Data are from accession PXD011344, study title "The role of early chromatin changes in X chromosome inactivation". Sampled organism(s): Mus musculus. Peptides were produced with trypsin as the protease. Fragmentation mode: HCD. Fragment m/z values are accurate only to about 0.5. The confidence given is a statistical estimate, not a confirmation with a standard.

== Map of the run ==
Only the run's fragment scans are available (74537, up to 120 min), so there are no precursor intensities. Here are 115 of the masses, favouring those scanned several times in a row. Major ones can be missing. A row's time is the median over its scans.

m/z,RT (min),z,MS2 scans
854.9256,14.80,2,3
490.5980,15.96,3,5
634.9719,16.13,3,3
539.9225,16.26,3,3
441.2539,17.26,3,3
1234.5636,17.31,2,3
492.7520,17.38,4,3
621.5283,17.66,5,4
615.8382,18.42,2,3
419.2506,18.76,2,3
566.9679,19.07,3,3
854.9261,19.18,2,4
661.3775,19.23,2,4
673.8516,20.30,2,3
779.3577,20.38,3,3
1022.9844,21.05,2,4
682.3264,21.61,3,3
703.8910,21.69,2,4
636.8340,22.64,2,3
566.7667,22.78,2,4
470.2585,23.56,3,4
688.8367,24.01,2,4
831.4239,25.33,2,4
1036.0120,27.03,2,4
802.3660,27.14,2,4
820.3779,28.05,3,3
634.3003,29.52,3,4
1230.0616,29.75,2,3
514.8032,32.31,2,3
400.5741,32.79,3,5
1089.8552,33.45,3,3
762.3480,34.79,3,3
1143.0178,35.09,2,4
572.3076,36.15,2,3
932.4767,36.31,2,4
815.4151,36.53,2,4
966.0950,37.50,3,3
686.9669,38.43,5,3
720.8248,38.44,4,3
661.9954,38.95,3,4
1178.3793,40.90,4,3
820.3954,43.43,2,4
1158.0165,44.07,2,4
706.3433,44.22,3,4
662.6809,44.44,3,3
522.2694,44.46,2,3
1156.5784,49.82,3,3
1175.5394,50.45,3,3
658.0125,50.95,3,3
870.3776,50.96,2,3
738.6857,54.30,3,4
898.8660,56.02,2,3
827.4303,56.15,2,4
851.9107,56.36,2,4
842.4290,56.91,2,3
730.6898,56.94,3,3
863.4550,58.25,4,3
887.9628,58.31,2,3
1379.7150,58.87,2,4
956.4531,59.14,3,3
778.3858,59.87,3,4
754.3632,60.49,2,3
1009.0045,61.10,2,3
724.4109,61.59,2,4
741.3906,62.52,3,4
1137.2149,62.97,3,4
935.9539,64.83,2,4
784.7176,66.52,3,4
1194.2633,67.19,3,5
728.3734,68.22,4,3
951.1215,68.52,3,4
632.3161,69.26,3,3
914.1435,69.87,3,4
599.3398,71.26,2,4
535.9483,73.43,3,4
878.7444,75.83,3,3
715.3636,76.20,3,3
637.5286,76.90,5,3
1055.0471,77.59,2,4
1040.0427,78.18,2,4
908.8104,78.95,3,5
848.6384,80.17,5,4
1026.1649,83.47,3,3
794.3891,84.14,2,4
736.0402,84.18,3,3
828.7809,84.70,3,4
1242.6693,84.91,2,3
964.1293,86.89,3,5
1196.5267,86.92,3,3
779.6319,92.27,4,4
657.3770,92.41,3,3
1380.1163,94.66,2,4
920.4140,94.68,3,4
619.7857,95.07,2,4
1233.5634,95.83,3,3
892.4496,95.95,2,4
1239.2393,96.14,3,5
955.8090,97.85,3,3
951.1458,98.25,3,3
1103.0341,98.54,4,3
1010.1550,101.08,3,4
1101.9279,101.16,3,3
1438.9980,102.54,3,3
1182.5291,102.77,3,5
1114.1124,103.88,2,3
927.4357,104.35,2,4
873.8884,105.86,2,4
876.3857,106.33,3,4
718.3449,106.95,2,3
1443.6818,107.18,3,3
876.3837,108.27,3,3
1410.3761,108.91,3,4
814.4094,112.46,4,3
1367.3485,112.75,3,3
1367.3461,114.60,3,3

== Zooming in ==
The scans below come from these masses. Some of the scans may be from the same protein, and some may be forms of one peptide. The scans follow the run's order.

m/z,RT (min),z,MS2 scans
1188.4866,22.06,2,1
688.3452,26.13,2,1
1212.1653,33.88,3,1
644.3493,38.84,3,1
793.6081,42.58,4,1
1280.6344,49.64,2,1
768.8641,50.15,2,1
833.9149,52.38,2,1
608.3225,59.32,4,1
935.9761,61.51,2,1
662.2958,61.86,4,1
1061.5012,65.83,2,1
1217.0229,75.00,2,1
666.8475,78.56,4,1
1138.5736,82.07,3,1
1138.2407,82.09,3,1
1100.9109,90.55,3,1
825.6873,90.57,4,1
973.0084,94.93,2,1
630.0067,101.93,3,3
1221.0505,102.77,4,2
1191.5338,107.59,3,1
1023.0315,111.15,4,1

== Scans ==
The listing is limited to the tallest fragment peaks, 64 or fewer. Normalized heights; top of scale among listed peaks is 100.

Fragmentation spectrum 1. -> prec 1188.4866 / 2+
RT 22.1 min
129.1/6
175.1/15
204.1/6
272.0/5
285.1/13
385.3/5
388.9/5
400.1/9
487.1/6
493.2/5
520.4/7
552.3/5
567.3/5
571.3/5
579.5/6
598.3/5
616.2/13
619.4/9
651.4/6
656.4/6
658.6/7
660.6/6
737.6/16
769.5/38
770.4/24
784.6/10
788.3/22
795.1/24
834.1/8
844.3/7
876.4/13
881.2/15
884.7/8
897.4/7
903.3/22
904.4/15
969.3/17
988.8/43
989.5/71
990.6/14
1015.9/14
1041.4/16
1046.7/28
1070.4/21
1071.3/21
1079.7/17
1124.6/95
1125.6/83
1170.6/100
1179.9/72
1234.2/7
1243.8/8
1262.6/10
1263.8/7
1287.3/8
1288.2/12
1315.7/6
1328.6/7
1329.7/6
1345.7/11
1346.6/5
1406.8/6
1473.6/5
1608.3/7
Peak assignments: 175.1: y1; 769.5: y5; 1473.6: y11; 737.6: y11 2+; 795.1: y12 2+; 881.2: y14 2+; 988.8: y16 2+; 1046.7: y17 2+; 285.1: b2; 400.1: b3; 487.1: b4; 616.2: b5; 788.3: b7; 903.3: b8; 567.3: b10 2+; 1262.6: b11; 598.3: b5-H2O; 1179.9: p-H2O 2+; 770.4: y5 isotope; 904.4: b8 isotope; 1263.8: b11 isotope
Leading candidate: FHDSEGDDTEETEDYRQFR 99%
From: Bcl-2-associated transcription factor 1 (Bclaf1, Q8K019)

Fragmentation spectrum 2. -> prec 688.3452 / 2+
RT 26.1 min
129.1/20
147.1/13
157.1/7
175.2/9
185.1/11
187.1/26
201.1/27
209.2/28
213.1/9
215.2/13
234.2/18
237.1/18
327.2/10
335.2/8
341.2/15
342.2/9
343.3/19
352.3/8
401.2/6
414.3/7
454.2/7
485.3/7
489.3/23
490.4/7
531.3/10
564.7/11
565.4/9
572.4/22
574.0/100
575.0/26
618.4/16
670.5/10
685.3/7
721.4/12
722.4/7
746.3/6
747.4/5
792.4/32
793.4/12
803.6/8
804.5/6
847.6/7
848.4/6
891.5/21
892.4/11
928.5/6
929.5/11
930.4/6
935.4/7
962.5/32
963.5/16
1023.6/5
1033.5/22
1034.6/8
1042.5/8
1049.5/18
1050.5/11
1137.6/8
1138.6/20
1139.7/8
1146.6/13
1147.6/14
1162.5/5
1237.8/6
Peak assignments: 147.1: y1; 234.2: y2; 489.3: y5; 618.4: y6; 721.4: y7; 792.4: y8; 891.5: y9; 962.5: y10; 1033.5: y11; 215.2: b2; 343.3: b3; 414.3: b4; 485.3: b5; 129.1: y1-H2O; 187.1: a2; 490.4: y5 isotope; 722.4: y7 isotope; 793.4: y8 isotope; 892.4: y9 isotope; 963.5: y10 isotope; 1034.6: y11 isotope
Leading candidate: TLQAAVACEPSASK 99%
From: Coiled-coil domain-containing protein 77 (Ccdc77, Q9CZH8)

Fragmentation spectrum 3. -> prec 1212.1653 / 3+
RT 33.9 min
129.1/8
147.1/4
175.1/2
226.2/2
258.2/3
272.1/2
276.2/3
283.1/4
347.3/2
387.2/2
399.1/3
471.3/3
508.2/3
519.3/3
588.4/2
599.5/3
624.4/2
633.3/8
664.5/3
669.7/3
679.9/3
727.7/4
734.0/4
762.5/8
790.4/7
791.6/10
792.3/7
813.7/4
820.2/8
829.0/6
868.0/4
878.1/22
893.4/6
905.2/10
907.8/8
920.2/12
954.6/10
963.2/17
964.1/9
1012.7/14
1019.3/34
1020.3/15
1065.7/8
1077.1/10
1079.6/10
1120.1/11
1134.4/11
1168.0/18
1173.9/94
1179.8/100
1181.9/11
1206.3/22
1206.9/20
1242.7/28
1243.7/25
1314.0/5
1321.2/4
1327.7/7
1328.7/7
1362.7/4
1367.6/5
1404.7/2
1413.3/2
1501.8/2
Peak assignments: 147.1: y1; 276.2: y2; 519.3: y4; 633.3: y5; 762.5: y6; 1367.6: y11; 1413.3: y24 2+; 1079.6: y27 3+; 399.1: b4; 624.4: b6; 878.1: b15 2+; 963.2: b17 2+; 1012.7: b18 2+; 1077.1: b19 2+; 1134.4: b20 2+; 1321.2: b23 2+; 129.1: y1-H2O; 258.2: y2-H2O; 387.2: y3-H2O; 829.0: b15-H3PO4 2+; 1179.8: p-H3PO4 3+; 1206.3: p-H2O 3+
Leading candidate: SGSS(ph)PKWTHDKYQGDGIVEDDEETMENNEEK 75%; alternatively SGS(ph)SPKWTHDKYQGDGIVEDDEETMENNEEK 15%; alternatively S(ph)GSSPKWTHDKYQGDGIVEDDEETMENNEEK 5%
From: Bcl-2-associated transcription factor 1 (Bclaf1, Q8K019)

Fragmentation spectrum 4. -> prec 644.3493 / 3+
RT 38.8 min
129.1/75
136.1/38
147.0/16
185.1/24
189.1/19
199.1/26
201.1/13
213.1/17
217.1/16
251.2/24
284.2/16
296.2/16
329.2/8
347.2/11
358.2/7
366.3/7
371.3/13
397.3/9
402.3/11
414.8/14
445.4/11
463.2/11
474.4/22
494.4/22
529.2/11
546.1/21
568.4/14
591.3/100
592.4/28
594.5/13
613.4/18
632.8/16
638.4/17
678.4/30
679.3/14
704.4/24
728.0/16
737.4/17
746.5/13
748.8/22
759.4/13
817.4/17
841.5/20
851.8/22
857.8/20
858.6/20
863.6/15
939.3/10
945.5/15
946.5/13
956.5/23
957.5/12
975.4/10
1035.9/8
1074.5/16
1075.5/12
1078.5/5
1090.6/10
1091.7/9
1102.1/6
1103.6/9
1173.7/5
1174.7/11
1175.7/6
Peak assignments: 147.0: y1; 284.2: y2; 397.3: y3; 494.4: y4; 591.3: y5; 678.4: y6; 841.5: y7; 956.5: y8; 1103.6: y9; 737.4: y12 2+; 217.1: b2; 358.2: b6 2+; 414.8: b7 2+; 1090.6: b9; 546.1: b9 2+; 129.1: y1-H2O; 568.4: b5-H2O; 189.1: a2; 199.1: b2-H2O or y3 2+; 638.4: p-H2O 3+; 136.1: immonium Y; 592.4: y5 isotope; 679.3: y6 isotope; 957.5: y8 isotope
Leading candidate: SEKLKELFDYSPPLHK 99%
From: Bcl-2-associated transcription factor 1 (Bclaf1, Q8K019)

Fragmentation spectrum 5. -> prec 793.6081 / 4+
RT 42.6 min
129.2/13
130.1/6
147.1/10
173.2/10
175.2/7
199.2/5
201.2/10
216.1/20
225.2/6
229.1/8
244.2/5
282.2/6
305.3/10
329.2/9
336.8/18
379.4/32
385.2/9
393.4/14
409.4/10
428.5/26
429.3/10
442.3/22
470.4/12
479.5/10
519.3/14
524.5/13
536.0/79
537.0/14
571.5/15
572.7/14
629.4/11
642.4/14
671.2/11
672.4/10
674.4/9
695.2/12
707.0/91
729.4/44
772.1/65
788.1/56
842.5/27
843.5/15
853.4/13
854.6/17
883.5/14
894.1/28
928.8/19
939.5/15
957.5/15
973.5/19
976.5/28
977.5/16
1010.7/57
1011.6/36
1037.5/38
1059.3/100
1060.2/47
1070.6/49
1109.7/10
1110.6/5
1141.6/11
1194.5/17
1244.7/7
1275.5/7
Peak assignments: 147.1: y1; 305.3: y3; 442.3: y4; 642.4: y6; 729.4: y7; 842.5: y8; 973.5: y9; 1070.6: y10; 536.0: y10 2+; 1141.6: y11; 571.5: y11 2+; 1010.7: y20 2+; 1059.3: y21 2+; 1109.7: y22 2+; 883.5: b8; 129.2: y1-H2O; 201.2: y2-NH3; 336.8: b7-H3PO4 2+; 393.4: b8-H3PO4 2+; 957.5: b10-H3PO4; 1037.5: b10-H2O; 479.5: b10-H3PO4 2+; 854.6: y17 2+ or b17-H2O 2+; 843.5: y8 isotope
Leading candidate: SPHSPS(ph)PIATPPSQSSSCSDAPMLSTVHSAK 60%; alternatively SPHS(ph)PSPIATPPSQSSSCSDAPMLSTVHSAK 20%; alternatively S(ph)PHSPSPIATPPSQSSSCSDAPMLSTVHSAK 15%
From: Bcl-2-associated transcription factor 1 (Bclaf1, Q8K019)

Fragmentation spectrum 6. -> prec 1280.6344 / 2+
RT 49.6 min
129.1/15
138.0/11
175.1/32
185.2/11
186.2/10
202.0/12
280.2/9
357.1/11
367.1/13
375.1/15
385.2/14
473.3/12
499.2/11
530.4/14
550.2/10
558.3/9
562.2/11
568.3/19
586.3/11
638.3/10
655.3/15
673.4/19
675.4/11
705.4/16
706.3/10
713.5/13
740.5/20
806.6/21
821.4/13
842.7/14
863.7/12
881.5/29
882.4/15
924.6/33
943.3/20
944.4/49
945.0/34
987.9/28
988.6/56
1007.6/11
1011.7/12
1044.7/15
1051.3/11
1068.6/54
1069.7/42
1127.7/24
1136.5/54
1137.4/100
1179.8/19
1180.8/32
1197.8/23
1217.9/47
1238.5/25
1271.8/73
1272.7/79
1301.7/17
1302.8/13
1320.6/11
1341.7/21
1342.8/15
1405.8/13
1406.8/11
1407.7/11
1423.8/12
Peak assignments: 175.1: y1; 530.4: y5; 740.5: y7; 924.6: y9; 1011.7: y10; 1068.6: y11; 1341.7: y14; 944.4: y19 2+; 1044.7: y21 2+; 1136.5: y23 2+; 202.0: b2; 586.3: b6; 673.4: b7; 185.2: b2-NH3; 568.3: b6-H2O; 655.3: b7-H2O; 558.3: a6; 473.3: b5 or y4; 1271.8: p-H2O 2+; 1069.7: y11 isotope; 1342.8: y14 isotope
Leading candidate: NSSPSISPNTSFASDGSPSPLGGIKR 90%
From: 5'-3' exoribonuclease 2 (Xrn2, Q9DBR1)

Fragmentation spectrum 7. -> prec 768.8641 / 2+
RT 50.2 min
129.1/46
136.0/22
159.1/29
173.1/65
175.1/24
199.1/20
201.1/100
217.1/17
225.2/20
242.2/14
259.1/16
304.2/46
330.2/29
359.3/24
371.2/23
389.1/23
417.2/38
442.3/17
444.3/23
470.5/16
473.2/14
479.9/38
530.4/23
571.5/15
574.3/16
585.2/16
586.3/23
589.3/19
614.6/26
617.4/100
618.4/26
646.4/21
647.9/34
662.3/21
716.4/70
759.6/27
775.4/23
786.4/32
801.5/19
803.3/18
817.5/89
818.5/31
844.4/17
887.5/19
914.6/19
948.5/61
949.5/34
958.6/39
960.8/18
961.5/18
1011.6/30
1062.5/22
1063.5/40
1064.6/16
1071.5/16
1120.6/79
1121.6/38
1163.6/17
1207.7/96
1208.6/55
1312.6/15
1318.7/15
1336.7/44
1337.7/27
Peak assignments: 304.2: y2; 530.4: y4; 617.4: y5; 716.4: y6; 817.5: y7; 948.5: y8; 1063.5: y9; 1120.6: y10; 1207.7: y11; 1336.7: y12; 201.1: b2; 330.2: b3; 589.3: b6; 1318.7: y12-H2O; 803.3: b8-H2O; 173.1: a2; 389.1: a4; 417.2: y3 or b4; 618.4: y5 isotope; 818.5: y7 isotope; 949.5: y8 isotope; 1064.6: y9 isotope; 1121.6: y10 isotope; 1208.6: y11 isotope; 1337.7: y12 isotope
Leading candidate: AEESGDMTVSLIRE 99%
From: Protein PIMREG (Pimreg, Q8BFY7)

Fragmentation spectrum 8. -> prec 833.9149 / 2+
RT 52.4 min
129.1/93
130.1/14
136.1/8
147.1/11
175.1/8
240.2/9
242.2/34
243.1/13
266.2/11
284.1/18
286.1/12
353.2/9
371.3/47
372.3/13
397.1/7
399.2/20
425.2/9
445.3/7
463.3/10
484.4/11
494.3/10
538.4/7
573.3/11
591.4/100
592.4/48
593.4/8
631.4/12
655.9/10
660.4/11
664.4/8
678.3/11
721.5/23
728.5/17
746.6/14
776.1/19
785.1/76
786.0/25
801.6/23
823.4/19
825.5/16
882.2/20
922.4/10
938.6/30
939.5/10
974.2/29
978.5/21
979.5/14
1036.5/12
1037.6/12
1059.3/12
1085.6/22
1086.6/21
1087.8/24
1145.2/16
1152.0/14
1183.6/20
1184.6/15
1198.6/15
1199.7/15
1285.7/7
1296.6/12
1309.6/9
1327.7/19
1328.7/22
Relative to scan 4, this peptide measures about 264.21 Da lighter. Shared peaks include scan 4's y1, y2, y3, y4 and y5.
Peak assignments: 147.1: y1; 284.1: y2; 397.1: y3; 494.3: y4; 591.4: y5; 1036.5: y8; 1183.6: y9; 1296.6: y10; 242.2: b2; 371.3: b3; 484.4: b4; 631.4: b5; 746.6: b6; 129.1: y1-H2O; 266.2: y2-H2O; 573.3: y5-H2O; 660.4: y6-H3PO4; 823.4: y7-H3PO4; 938.6: y8-H3PO4; 1085.6: y9-H3PO4; 1198.6: y10-H3PO4; 1327.7: y11-H3PO4; 664.4: y11-H3PO4 2+; 353.2: b3-H2O; 978.5: b8-H3PO4; 538.4: b9-H3PO4 2+; 1285.7: b11-H3PO4; 728.5: y12-H3PO4 2+ or b6-H2O; 785.1: p-H3PO4 2+; 136.1: immonium Y; 372.3: b3 isotope; 592.4: y5 isotope; 939.5: y8-H3PO4 isotope; 979.5: b8-H3PO4 isotope; 1184.6: y9 isotope
Leading candidate: LKELFDYS(ph)PPLHK 99%
From: Bcl-2-associated transcription factor 1 (Bclaf1, Q8K019)

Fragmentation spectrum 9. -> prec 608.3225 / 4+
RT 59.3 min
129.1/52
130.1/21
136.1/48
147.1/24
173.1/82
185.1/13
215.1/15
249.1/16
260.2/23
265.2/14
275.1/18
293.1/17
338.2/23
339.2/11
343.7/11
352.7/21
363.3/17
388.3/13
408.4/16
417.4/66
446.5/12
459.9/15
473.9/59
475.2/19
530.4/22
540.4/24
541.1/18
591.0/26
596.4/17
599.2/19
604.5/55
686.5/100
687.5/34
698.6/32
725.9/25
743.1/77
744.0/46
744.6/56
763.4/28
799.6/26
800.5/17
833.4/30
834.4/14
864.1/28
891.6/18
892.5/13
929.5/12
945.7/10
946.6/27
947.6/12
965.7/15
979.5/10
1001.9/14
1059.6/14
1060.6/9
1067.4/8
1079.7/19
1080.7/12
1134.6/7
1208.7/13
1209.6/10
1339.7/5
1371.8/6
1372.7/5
Peak assignments: 147.1: y1; 260.2: y2; 388.3: y3; 763.4: y6; 891.6: y7; 446.5: y7 2+; 1079.7: y9; 540.4: y9 2+; 1208.7: y10; 1371.8: y11; 686.5: y11 2+; 743.1: y12 2+; 799.6: y13 2+; 864.1: y14 2+; 698.6: y17 3+; 338.2: b3; 475.2: b4; 352.7: b6 2+; 833.4: b7; 417.4: b7 2+; 946.6: b8; 473.9: b8 2+; 1059.6: b9; 530.4: b9 2+; 965.7: b16 2+; 129.1: y1-H2O; 929.5: b8-NH3; 1134.6: b19-NH3 2+; 173.1: a2; 408.4: b10 3+ or b7-H2O 2+; 136.1: immonium Y; 892.5: y7 isotope; 947.6: b8 isotope; 1060.6: b9 isotope; 1080.7: y9 isotope; 1209.6: y10 isotope; 1372.7: y11 isotope
Leading candidate: SLHHTQELLYESTKDFLQLK 99%
From: Coiled-coil domain-containing protein 77 (Ccdc77, Q9CZH8)

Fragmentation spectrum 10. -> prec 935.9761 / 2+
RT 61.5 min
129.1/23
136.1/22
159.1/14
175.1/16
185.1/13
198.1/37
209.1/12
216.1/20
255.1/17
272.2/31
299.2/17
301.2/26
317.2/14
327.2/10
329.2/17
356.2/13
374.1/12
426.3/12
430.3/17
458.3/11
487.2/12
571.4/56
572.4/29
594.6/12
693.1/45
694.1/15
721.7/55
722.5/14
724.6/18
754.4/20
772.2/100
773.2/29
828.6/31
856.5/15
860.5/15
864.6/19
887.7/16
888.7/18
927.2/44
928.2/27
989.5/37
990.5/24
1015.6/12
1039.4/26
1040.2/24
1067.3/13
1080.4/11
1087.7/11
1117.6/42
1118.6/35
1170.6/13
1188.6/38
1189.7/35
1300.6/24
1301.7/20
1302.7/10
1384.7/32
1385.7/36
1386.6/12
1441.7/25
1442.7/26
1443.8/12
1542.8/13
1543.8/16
Peak assignments: 175.1: y1; 272.2: y2; 458.3: y3; 571.4: y4; 860.5: y7; 989.5: y8; 1117.6: y9; 1188.6: y10; 1384.7: y12; 693.1: y12 2+; 1441.7: y13; 721.7: y13 2+; 1542.8: y14; 772.2: y14 2+; 828.6: y15 2+; 216.1: b3; 329.2: b4; 430.3: b5; 487.2: b6; 754.4: b9; 1300.6: b14; 255.1: y2-NH3; 1170.6: y10-H2O; 198.1: b3-H2O; 301.2: a4; 927.2: p-H2O 2+; 159.1: immonium W; 990.5: y8 isotope; 1118.6: y9 isotope; 1189.7: y10 isotope; 1301.7: b14 isotope; 1442.7: y13 isotope
Leading candidate: GSAITGPVAKECADLWPR 99%
From: Large ribosomal subunit protein uL14 (Rpl23, P62830)

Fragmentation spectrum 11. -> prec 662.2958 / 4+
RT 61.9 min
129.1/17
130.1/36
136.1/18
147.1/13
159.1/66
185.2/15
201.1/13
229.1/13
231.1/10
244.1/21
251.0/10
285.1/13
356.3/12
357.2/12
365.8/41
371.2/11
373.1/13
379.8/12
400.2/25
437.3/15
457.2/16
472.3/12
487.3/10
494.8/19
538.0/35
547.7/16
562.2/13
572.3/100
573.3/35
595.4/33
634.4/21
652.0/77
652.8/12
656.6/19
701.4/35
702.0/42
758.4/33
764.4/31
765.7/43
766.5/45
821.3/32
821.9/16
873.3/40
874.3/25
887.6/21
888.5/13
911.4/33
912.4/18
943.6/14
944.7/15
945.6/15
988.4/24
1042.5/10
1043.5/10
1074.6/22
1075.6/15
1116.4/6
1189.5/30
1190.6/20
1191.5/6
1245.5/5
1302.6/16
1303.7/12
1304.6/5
Peak assignments: 147.1: y1; 562.2: y5; 764.4: y7; 911.4: y8; 1074.6: y9; 538.0: y9 2+; 1189.5: y10; 595.4: y10 2+; 1302.6: y11; 652.0: y11 2+; 701.4: y12 2+; 765.7: y13 2+; 887.6: y15 2+; 285.1: b3; 400.2: b4; 457.2: b5; 229.1: b5 2+; 572.3: b6; 758.4: b7; 379.8: b7 2+; 873.3: b8; 437.3: b8 2+; 988.4: b9; 494.8: b9 2+; 1116.4: b10; 1245.5: b11; 129.1: y1-H2O; 130.1: y1-NH3; 136.1: immonium Y; 159.1: immonium W; 573.3: b6 isotope; 874.3: b8 isotope; 912.4: y8 isotope; 1075.6: y9 isotope; 1190.6: y10 isotope; 1303.7: y11 isotope
Leading candidate: GRADGDWDDQEVLDYFSDKESAK 99%
From: Bcl-2-associated transcription factor 1 (Bclaf1, Q8K019)

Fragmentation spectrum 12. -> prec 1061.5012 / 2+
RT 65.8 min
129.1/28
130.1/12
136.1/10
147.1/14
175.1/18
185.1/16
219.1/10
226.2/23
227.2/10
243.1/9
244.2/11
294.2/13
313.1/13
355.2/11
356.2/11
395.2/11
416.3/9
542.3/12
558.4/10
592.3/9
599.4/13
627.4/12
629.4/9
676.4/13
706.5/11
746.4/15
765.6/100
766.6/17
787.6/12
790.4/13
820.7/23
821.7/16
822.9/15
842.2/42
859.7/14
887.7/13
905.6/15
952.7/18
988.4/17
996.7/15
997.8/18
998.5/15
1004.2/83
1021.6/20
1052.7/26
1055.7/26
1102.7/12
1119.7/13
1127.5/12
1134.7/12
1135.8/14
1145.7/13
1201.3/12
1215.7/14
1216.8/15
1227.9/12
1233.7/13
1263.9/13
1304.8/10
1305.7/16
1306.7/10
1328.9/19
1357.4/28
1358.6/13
Peak assignments: 147.1: y1; 294.2: y2; 395.2: y3; 542.3: y4; 599.4: y5; 746.4: y6; 859.7: y7; 988.4: y8; 1304.8: y11; 765.6: y13 2+; 887.7: y15 2+; 219.1: b2; 592.3: b5; 129.1: y1-H2O
Leading candidate: SMEEDPQTSKEIFGFTFK with an M+1 precursor 99%
From: DNA-dependent protein kinase catalytic subunit (Prkdc, P97313)

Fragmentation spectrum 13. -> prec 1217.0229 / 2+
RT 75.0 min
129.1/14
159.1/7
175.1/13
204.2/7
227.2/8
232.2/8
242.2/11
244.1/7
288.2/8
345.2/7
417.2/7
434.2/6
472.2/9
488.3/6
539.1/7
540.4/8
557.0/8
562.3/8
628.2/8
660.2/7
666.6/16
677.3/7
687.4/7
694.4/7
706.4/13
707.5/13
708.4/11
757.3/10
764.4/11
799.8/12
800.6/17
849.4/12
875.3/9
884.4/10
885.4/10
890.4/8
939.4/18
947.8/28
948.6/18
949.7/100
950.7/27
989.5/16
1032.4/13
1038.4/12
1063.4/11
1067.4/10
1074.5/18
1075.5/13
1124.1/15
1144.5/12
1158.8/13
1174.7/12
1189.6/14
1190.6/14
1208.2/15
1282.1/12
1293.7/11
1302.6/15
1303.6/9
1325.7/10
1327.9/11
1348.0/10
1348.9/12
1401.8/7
Compared with scan 11, the neutral mass is about 213.12 Da lighter. Shared peaks include scan 11's y5, y7, y9, y10 and y11. Shifted by that mass: that scan's b5 to 244.1 (b3 here), b8 to 660.2 (b6 here), b11 to 1032.4 (b9 here).
Peak assignments: 434.2: y4; 562.3: y5; 677.3: y6; 764.4: y7; 1074.5: y9; 1189.6: y10; 1302.6: y11; 1401.8: y12; 1124.1: y19 2+; 244.1: b3; 660.2: b6; 1032.4: b9; 129.1: y1-H2O; 288.2: y3-NH3; 417.2: y4-NH3; 227.2: b3-NH3; 757.3: b7-H2O; 875.3: a8; 1208.2: p-H2O 2+; 1075.5: y9 isotope; 1303.6: y11 isotope
Leading candidate: ADGDWDDQEVLDYFSDKESAK 99%
From: Bcl-2-associated transcription factor 1 (Bclaf1, Q8K019)

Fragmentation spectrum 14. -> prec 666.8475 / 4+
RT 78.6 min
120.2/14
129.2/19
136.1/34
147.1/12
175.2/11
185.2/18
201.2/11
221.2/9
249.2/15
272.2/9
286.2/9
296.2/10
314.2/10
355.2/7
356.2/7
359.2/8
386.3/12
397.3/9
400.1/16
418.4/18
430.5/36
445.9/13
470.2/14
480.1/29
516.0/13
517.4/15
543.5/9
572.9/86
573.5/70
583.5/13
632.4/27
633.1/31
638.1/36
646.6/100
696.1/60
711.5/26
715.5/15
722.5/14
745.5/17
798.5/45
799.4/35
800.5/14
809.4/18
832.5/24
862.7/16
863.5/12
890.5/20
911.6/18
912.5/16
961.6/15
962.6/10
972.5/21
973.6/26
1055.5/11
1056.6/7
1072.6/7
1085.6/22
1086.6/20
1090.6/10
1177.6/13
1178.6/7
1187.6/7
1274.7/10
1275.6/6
Peak assignments: 147.1: y1; 418.4: y4; 517.4: y5; 745.5: y7; 832.5: y8; 961.6: y9; 1090.6: y10; 1177.6: y11; 1274.7: y12; 638.1: y12 2+; 722.5: b6; 430.5: b7 2+; 480.1: b8 2+; 572.9: b10 2+; 646.6: b11 2+; 696.1: b12 2+; 129.2: a1 or y1-H2O; 120.2: immonium F; 136.1: immonium Y; 962.6: y9 isotope; 1178.6: y11 isotope; 1275.6: y12 isotope
Leading candidate: RAYLFAHVADFVPSEESDLVGTLK 99%
From: Pre-rRNA-processing protein TSR1 homolog (Tsr1, Q5SWD9)

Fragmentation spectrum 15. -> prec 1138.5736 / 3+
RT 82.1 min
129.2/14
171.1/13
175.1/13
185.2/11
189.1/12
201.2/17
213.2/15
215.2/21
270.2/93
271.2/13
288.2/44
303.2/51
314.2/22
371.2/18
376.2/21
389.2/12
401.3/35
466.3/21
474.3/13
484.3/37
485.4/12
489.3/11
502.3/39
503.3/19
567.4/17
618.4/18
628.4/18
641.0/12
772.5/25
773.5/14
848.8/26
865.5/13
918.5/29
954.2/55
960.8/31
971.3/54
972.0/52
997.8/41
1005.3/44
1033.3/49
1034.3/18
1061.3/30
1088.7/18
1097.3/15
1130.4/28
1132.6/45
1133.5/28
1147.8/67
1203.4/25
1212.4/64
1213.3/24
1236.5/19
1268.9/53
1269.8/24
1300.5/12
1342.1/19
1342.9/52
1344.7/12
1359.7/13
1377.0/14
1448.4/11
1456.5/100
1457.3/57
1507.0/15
Peak assignments: 175.1: y1; 303.2: y2; 618.4: y5; 772.5: y7; 1130.4: y10; 1359.7: y12; 954.2: y17 2+; 997.8: y18 2+; 1033.3: y19 2+; 1097.3: y20 2+; 1147.8: y21 2+; 1212.4: y22 2+; 1268.9: y23 2+; 1342.1: y24 2+; 1456.5: y26 2+; 971.3: y26 3+; 1507.0: y27 2+; 1005.3: y27 3+; 189.1: b2; 288.2: b3; 401.3: b4; 502.3: b5; 171.1: b2-H2O; 270.2: b3-H2O; 484.3: b5-H2O; 474.3: a5; 1132.6: p-H2O 3+; 485.4: b5-H2O isotope; 773.5: y7 isotope
Leading candidate: STVLTPMFIETQASPSILHTQTQEGPLSDQR with an M+1 precursor 85%; alternatively something else 15%
From: DNA-dependent protein kinase catalytic subunit (Prkdc, P97313)

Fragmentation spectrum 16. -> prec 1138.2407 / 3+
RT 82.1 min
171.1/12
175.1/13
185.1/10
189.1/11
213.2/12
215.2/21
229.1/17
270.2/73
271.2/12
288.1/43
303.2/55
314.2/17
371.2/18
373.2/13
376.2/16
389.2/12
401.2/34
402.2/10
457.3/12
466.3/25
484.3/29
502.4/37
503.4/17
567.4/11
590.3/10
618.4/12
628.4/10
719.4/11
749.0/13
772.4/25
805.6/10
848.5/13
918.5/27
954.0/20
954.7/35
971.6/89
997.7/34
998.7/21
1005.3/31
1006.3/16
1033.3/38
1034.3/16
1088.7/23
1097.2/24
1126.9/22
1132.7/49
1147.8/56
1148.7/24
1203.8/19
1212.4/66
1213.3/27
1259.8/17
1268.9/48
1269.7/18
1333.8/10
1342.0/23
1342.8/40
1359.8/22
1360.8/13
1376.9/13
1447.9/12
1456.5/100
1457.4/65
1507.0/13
Peak assignments: 175.1: y1; 303.2: y2; 618.4: y5; 772.4: y7; 1359.8: y12; 749.0: y13 2+; 805.6: y14 2+; 954.0: y17 2+; 997.7: y18 2+; 1033.3: y19 2+; 1097.2: y20 2+; 1147.8: y21 2+; 1212.4: y22 2+; 1268.9: y23 2+; 1456.5: y26 2+; 971.6: y26 3+; 1507.0: y27 2+; 1005.3: y27 3+; 189.1: b2; 288.1: b3; 401.2: b4; 502.4: b5; 1259.8: y23-H2O 2+; 171.1: b2-H2O; 270.2: b3-H2O; 484.3: b5-H2O; 373.2: a4; 402.2: b4 isotope; 1360.8: y12 isotope
Leading candidate: STVLTPMFIETQASPSILHTQTQEGPLSDQR 99%
From: DNA-dependent protein kinase catalytic subunit (Prkdc, P97313)

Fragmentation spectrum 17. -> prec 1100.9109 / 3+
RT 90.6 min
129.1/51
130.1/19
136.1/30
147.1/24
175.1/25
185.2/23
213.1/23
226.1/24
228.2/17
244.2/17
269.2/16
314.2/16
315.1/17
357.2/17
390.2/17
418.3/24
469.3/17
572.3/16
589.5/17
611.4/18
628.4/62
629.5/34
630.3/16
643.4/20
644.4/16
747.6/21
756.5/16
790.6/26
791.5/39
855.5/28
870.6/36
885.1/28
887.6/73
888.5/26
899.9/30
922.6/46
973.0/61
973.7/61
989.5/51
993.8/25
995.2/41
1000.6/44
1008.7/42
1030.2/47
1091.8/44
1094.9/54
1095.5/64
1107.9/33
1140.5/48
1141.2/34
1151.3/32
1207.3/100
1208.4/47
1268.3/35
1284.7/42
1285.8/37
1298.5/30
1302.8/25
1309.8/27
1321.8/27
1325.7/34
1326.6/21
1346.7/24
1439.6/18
Peak assignments: 147.1: y1; 418.3: y4; 790.6: y7; 887.6: y8; 1000.6: y9; 1302.8: y22 2+; 1346.7: y23 2+; 973.0: y25 3+; 1030.2: y27 3+; 213.1: b2; 756.5: b14 2+; 870.6: b16 2+; 1207.3: b21 2+; 129.1: y1-H2O; 922.6: b9-H2O; 747.6: b14-H2O 2+; 185.2: a2; 1008.7: y17 2+ or b18 2+; 1284.7: y11 or b12; 1094.9: p-H2O 3+; 888.5: y8 isotope
Leading candidate: VLGNPKSDEMNVKVLDFEHFLPMLQTVAK with an M+1 precursor 30%; alternatively VLGNPKSDEMN(deam)VKVLDFEHFLPMLQTVAK 20%; alternatively VLGN(deam)PKSDEMNVKVLDFEHFLPMLQTVAK 15%; alternatively something else 35%
From: Myosin light polypeptide 6 (Myl6, Q60605), if the peptide is right

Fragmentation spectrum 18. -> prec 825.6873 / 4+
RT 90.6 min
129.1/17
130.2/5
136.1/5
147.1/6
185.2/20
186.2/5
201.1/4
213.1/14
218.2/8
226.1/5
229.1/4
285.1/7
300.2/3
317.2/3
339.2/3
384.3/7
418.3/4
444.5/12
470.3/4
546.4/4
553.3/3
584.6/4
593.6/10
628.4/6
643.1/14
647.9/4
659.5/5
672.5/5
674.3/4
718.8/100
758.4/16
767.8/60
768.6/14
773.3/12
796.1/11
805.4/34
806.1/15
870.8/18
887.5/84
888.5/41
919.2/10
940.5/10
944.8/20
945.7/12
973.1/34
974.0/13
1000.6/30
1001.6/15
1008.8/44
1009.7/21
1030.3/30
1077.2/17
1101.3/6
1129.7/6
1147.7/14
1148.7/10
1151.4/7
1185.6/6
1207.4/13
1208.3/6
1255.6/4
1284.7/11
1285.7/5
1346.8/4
Peak assignments: 147.1: y1; 218.2: y2; 317.2: y3; 418.3: y4; 546.4: y5; 659.5: y6; 887.5: y8; 444.5: y8 2+; 1000.6: y9; 1147.7: y10; 944.8: y16 2+; 973.1: y25 3+; 1030.3: y27 3+; 213.1: b2; 384.3: b4; 940.5: b9; 1185.6: b11; 593.6: b11 2+; 870.8: b16 2+; 1077.2: b19 2+; 718.8: b19 3+; 767.8: b20 3+; 1207.4: b21 2+; 805.4: b21 3+; 1255.6: b22 2+; 919.2: b24 3+; 129.1: y1-H2O; 201.1: y2-NH3; 300.2: y3-NH3; 1129.7: y10-H2O; 185.2: a2; 643.1: b12 2+ or y11 2+; 1008.8: y17 2+ or b18 2+; 1284.7: y11 or b12; 888.5: y8 isotope; 1001.6: y9 isotope; 1148.7: y10 isotope
Leading candidate: VLGNPKSDEMNVKVLDFEHFLPMLQTVAK 99%
From: Myosin light polypeptide 6 (Myl6, Q60605)

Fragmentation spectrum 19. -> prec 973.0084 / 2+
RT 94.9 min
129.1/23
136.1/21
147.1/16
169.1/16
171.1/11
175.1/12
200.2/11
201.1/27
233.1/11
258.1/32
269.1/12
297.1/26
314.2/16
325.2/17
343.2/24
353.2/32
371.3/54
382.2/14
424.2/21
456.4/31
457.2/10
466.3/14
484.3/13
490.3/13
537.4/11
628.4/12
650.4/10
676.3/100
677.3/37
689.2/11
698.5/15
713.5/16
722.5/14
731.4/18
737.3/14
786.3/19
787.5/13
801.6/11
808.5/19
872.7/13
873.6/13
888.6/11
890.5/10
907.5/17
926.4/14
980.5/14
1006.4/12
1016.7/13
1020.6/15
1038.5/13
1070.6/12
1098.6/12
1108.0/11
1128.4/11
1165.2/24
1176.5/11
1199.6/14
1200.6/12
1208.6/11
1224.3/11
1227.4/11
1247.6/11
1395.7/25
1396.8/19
Peak assignments: 147.1: y1; 490.3: y5; 676.3: y7; 1038.5: y10; 1208.6: y12; 731.4: y15 2+; 201.1: b2; 314.2: b3; 371.3: b4; 484.3: b5; 737.3: b8; 808.5: b9; 1020.6: b11; 129.1: y1-H2O; 200.2: y2-H2O; 258.1: y3-NH3; 1247.6: y13-H2O; 353.2: b4-H2O; 466.3: b5-H2O; 343.2: a4; 456.4: a5; 677.3: y7 isotope
Leading candidate: ISLGLPVGAVINC(diox)ADNTGAK 85%; alternatively something else 15%
From: Large ribosomal subunit protein uL14 (Rpl23, P62830)

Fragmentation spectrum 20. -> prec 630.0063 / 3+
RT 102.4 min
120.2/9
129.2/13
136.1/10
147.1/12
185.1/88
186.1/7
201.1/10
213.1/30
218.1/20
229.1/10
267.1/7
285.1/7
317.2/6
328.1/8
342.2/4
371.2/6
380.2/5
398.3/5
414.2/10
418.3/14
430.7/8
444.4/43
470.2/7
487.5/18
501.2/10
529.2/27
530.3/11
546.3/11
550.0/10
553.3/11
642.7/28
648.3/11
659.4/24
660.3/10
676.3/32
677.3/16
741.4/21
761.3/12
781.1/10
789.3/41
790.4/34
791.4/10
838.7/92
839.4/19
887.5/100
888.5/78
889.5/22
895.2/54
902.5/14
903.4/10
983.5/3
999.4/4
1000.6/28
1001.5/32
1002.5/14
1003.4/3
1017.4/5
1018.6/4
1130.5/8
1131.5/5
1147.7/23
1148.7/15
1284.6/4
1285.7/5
Relative to scan 18, this peptide measures about 1411.72 Da lighter. Shared peaks include that scan's y3, y4, y5, y6, y8, y8 2+, y9 and y10. Shifted by that mass, divided by the ion's charge: that scan's b19 2+ to 371.2 (b6 2+ here), b22 2+ to 550.0 (b9 2+ here).
Peak assignments: 147.1: y1; 218.1: y2; 317.2: y3; 418.3: y4; 546.3: y5; 659.4: y6; 887.5: y8; 444.4: y8 2+; 1000.6: y9; 1147.7: y10; 1284.6: y11; 781.1: y13 2+; 838.7: y14 2+; 895.2: y15 2+; 213.1: b2; 328.1: b3; 741.4: b6; 371.2: b6 2+; 1001.5: b8; 550.0: b9 2+; 129.2: y1-H2O; 201.1: y2-NH3; 185.1: a2; 501.2: b8 2+ or y9 2+; 120.2: immonium F; 660.3: y6 isotope; 1002.5: b8 isotope; 1148.7: y10 isotope
Leading candidate: VLDFEHFLPMLQTVAK 99%
From: Myosin light polypeptide 6 (Myl6, Q60605)

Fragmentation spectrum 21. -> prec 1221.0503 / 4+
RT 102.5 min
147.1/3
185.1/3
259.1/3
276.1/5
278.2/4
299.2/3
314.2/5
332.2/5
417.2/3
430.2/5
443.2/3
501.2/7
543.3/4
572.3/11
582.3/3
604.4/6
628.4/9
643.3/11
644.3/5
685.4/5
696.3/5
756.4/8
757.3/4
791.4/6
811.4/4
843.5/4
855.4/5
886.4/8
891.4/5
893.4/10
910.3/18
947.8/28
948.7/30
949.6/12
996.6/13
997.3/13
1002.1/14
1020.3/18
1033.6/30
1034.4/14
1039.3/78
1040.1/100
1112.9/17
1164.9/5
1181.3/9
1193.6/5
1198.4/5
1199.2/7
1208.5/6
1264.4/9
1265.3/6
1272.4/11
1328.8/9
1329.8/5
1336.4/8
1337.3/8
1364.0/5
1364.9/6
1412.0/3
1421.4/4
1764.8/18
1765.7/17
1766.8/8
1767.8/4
Peak assignments: no ion series assigned
Leading candidate: no peptide assigned

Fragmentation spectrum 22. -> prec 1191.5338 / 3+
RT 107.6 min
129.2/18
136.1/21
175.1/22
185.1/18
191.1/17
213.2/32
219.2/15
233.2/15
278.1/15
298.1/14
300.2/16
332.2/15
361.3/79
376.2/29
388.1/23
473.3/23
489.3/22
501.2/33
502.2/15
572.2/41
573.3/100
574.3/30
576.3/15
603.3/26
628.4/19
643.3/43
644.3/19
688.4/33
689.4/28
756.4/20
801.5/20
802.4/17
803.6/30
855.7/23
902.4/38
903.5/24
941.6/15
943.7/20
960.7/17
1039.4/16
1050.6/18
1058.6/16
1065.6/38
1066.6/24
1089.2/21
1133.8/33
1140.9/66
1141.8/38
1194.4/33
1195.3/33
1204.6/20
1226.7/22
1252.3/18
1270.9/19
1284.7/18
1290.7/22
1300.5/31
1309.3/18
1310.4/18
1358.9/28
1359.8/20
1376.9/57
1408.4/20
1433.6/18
Peak assignments: 175.1: y1; 361.3: y2; 573.3: y4; 688.4: y5; 801.5: y6; 902.4: y7; 1065.6: y8; 1270.9: y20 2+; 219.2: b2; 576.3: b5-H2O; 191.1: a2; 1433.6: y23 2+ or b24-H2O 2+; 136.1: immonium Y; 574.3: y4 isotope; 903.5: y7 isotope; 1066.6: y8 isotope
Leading candidate: MSPDYLNPIFEHPLSECEFQEYTIDPDWR with an M+1 precursor 80%; alternatively something else 20%
From: DNA-dependent protein kinase catalytic subunit (Prkdc, P97313), if the peptide is right

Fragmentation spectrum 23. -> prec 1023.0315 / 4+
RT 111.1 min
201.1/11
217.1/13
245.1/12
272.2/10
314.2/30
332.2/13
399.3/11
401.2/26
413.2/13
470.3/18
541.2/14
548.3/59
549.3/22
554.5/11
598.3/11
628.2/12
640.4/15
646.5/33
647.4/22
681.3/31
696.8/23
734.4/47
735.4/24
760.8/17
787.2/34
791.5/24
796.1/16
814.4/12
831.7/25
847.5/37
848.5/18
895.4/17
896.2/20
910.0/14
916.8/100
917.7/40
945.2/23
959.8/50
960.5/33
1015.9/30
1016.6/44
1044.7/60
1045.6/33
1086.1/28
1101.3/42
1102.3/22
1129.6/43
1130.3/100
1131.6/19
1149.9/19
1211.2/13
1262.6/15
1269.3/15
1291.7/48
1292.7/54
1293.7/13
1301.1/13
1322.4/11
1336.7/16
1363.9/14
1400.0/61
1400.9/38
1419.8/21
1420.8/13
Peak assignments: 401.2: y3; 201.1: y3 2+; 548.3: y4; 647.4: y5; 734.4: y6; 847.5: y7; 960.5: y8; 1291.7: y11; 1419.8: y13; 916.8: y17 2+; 945.2: y18 2+; 814.4: b6; 681.3: b13 2+; 796.1: b16 2+; 831.7: b17 2+; 895.4: b18 2+; 959.8: b19 2+; 1015.9: b20 2+; 1044.7: b21 2+; 696.8: b21 3+; 1101.3: b22 2+; 1129.6: b23 2+; 910.0: b28 3+; 1400.0: b29 2+; 549.3: y4 isotope; 735.4: y6 isotope; 848.5: y7 isotope; 1420.8: y13 isotope
Leading candidate: DHYIERGPPGPAAASAAQQLGLGPPFAGAPFSILSVFPER 99%
From: E3 ubiquitin-protein ligase TRIM71 (Trim71, Q1PSW8)

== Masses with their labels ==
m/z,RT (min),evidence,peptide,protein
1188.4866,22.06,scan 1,FHDSEGDDTEETEDYRQFR,Bclaf1
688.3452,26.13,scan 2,TLQAAVACEPSASK,Ccdc77
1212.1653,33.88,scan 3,SGSS(ph)PKWTHDKYQGDGIVEDDEETMENNEEK (site uncertain),Bclaf1
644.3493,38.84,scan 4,SEKLKELFDYSPPLHK,Bclaf1
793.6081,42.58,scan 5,SPHSPS(ph)PIATPPSQSSSCSDAPMLSTVHSAK (site uncertain),Bclaf1
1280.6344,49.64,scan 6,NSSPSISPNTSFASDGSPSPLGGIKR,Xrn2
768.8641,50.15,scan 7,AEESGDMTVSLIRE,Pimreg
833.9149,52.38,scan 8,LKELFDYS(ph)PPLHK,Bclaf1
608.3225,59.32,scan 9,SLHHTQELLYESTKDFLQLK,Ccdc77
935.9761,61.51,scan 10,GSAITGPVAKECADLWPR,Rpl23
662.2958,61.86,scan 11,GRADGDWDDQEVLDYFSDKESAK,Bclaf1
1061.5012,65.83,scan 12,SMEEDPQTSKEIFGFTFK with an M+1 precursor,Prkdc
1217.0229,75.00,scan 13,ADGDWDDQEVLDYFSDKESAK,Bclaf1
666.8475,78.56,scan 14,RAYLFAHVADFVPSEESDLVGTLK,Tsr1
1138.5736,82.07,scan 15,STVLTPMFIETQASPSILHTQTQEGPLSDQR with an M+1 precursor,Prkdc
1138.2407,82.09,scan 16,STVLTPMFIETQASPSILHTQTQEGPLSDQR,Prkdc
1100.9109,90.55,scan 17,VLGNPKSDEMNVKVLDFEHFLPMLQTVAK with an M+1 precursor (only a guess),"Myl6, if the peptide is right"
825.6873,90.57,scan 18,VLGNPKSDEMNVKVLDFEHFLPMLQTVAK,Myl6
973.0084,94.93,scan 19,ISLGLPVGAVINC(diox)ADNTGAK,Rpl23
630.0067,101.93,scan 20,VLDFEHFLPMLQTVAK,Myl6
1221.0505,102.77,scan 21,unknown,-
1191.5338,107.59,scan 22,MSPDYLNPIFEHPLSECEFQEYTIDPDWR with an M+1 precursor (uncertain),"Prkdc, if the peptide is right"
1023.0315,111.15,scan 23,DHYIERGPPGPAAASAAQQLGLGPPFAGAPFSILSVFPER,Trim71

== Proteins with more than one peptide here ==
- Scans 1, 3, 4, 5, 8, 11 and 13: 7 peptides of Bcl-2-associated transcription factor 1 (Bclaf1, Q8K019). These scans cover residues 224-254, 367-389, 392-410, 500-515 and 880-910 of its 919 residues.
- Scans 2 and 9: 2 peptides of Coiled-coil domain-containing protein 77 (Ccdc77, Q9CZH8). These scans cover residues 179-192 and 274-293 of its 489 residues.
- Scans 10 and 19: 2 peptides of Large ribosomal subunit protein uL14 (Rpl23, P62830). These scans cover residues 16-35 and 114-131 of its 140 residues.
- Scans 12, 15 and 16: 2 peptides of DNA-dependent protein kinase catalytic subunit (Prkdc, P97313). These scans cover residues 237-254 and 2595-2625 of its 4128 residues. Scan 22 may belong here too.
- Scans 18 and 20: 2 peptides of Myosin light polypeptide 6 (Myl6, Q60605). These scans cover residues 51-79 of its 151 residues. Scan 17 may belong here too.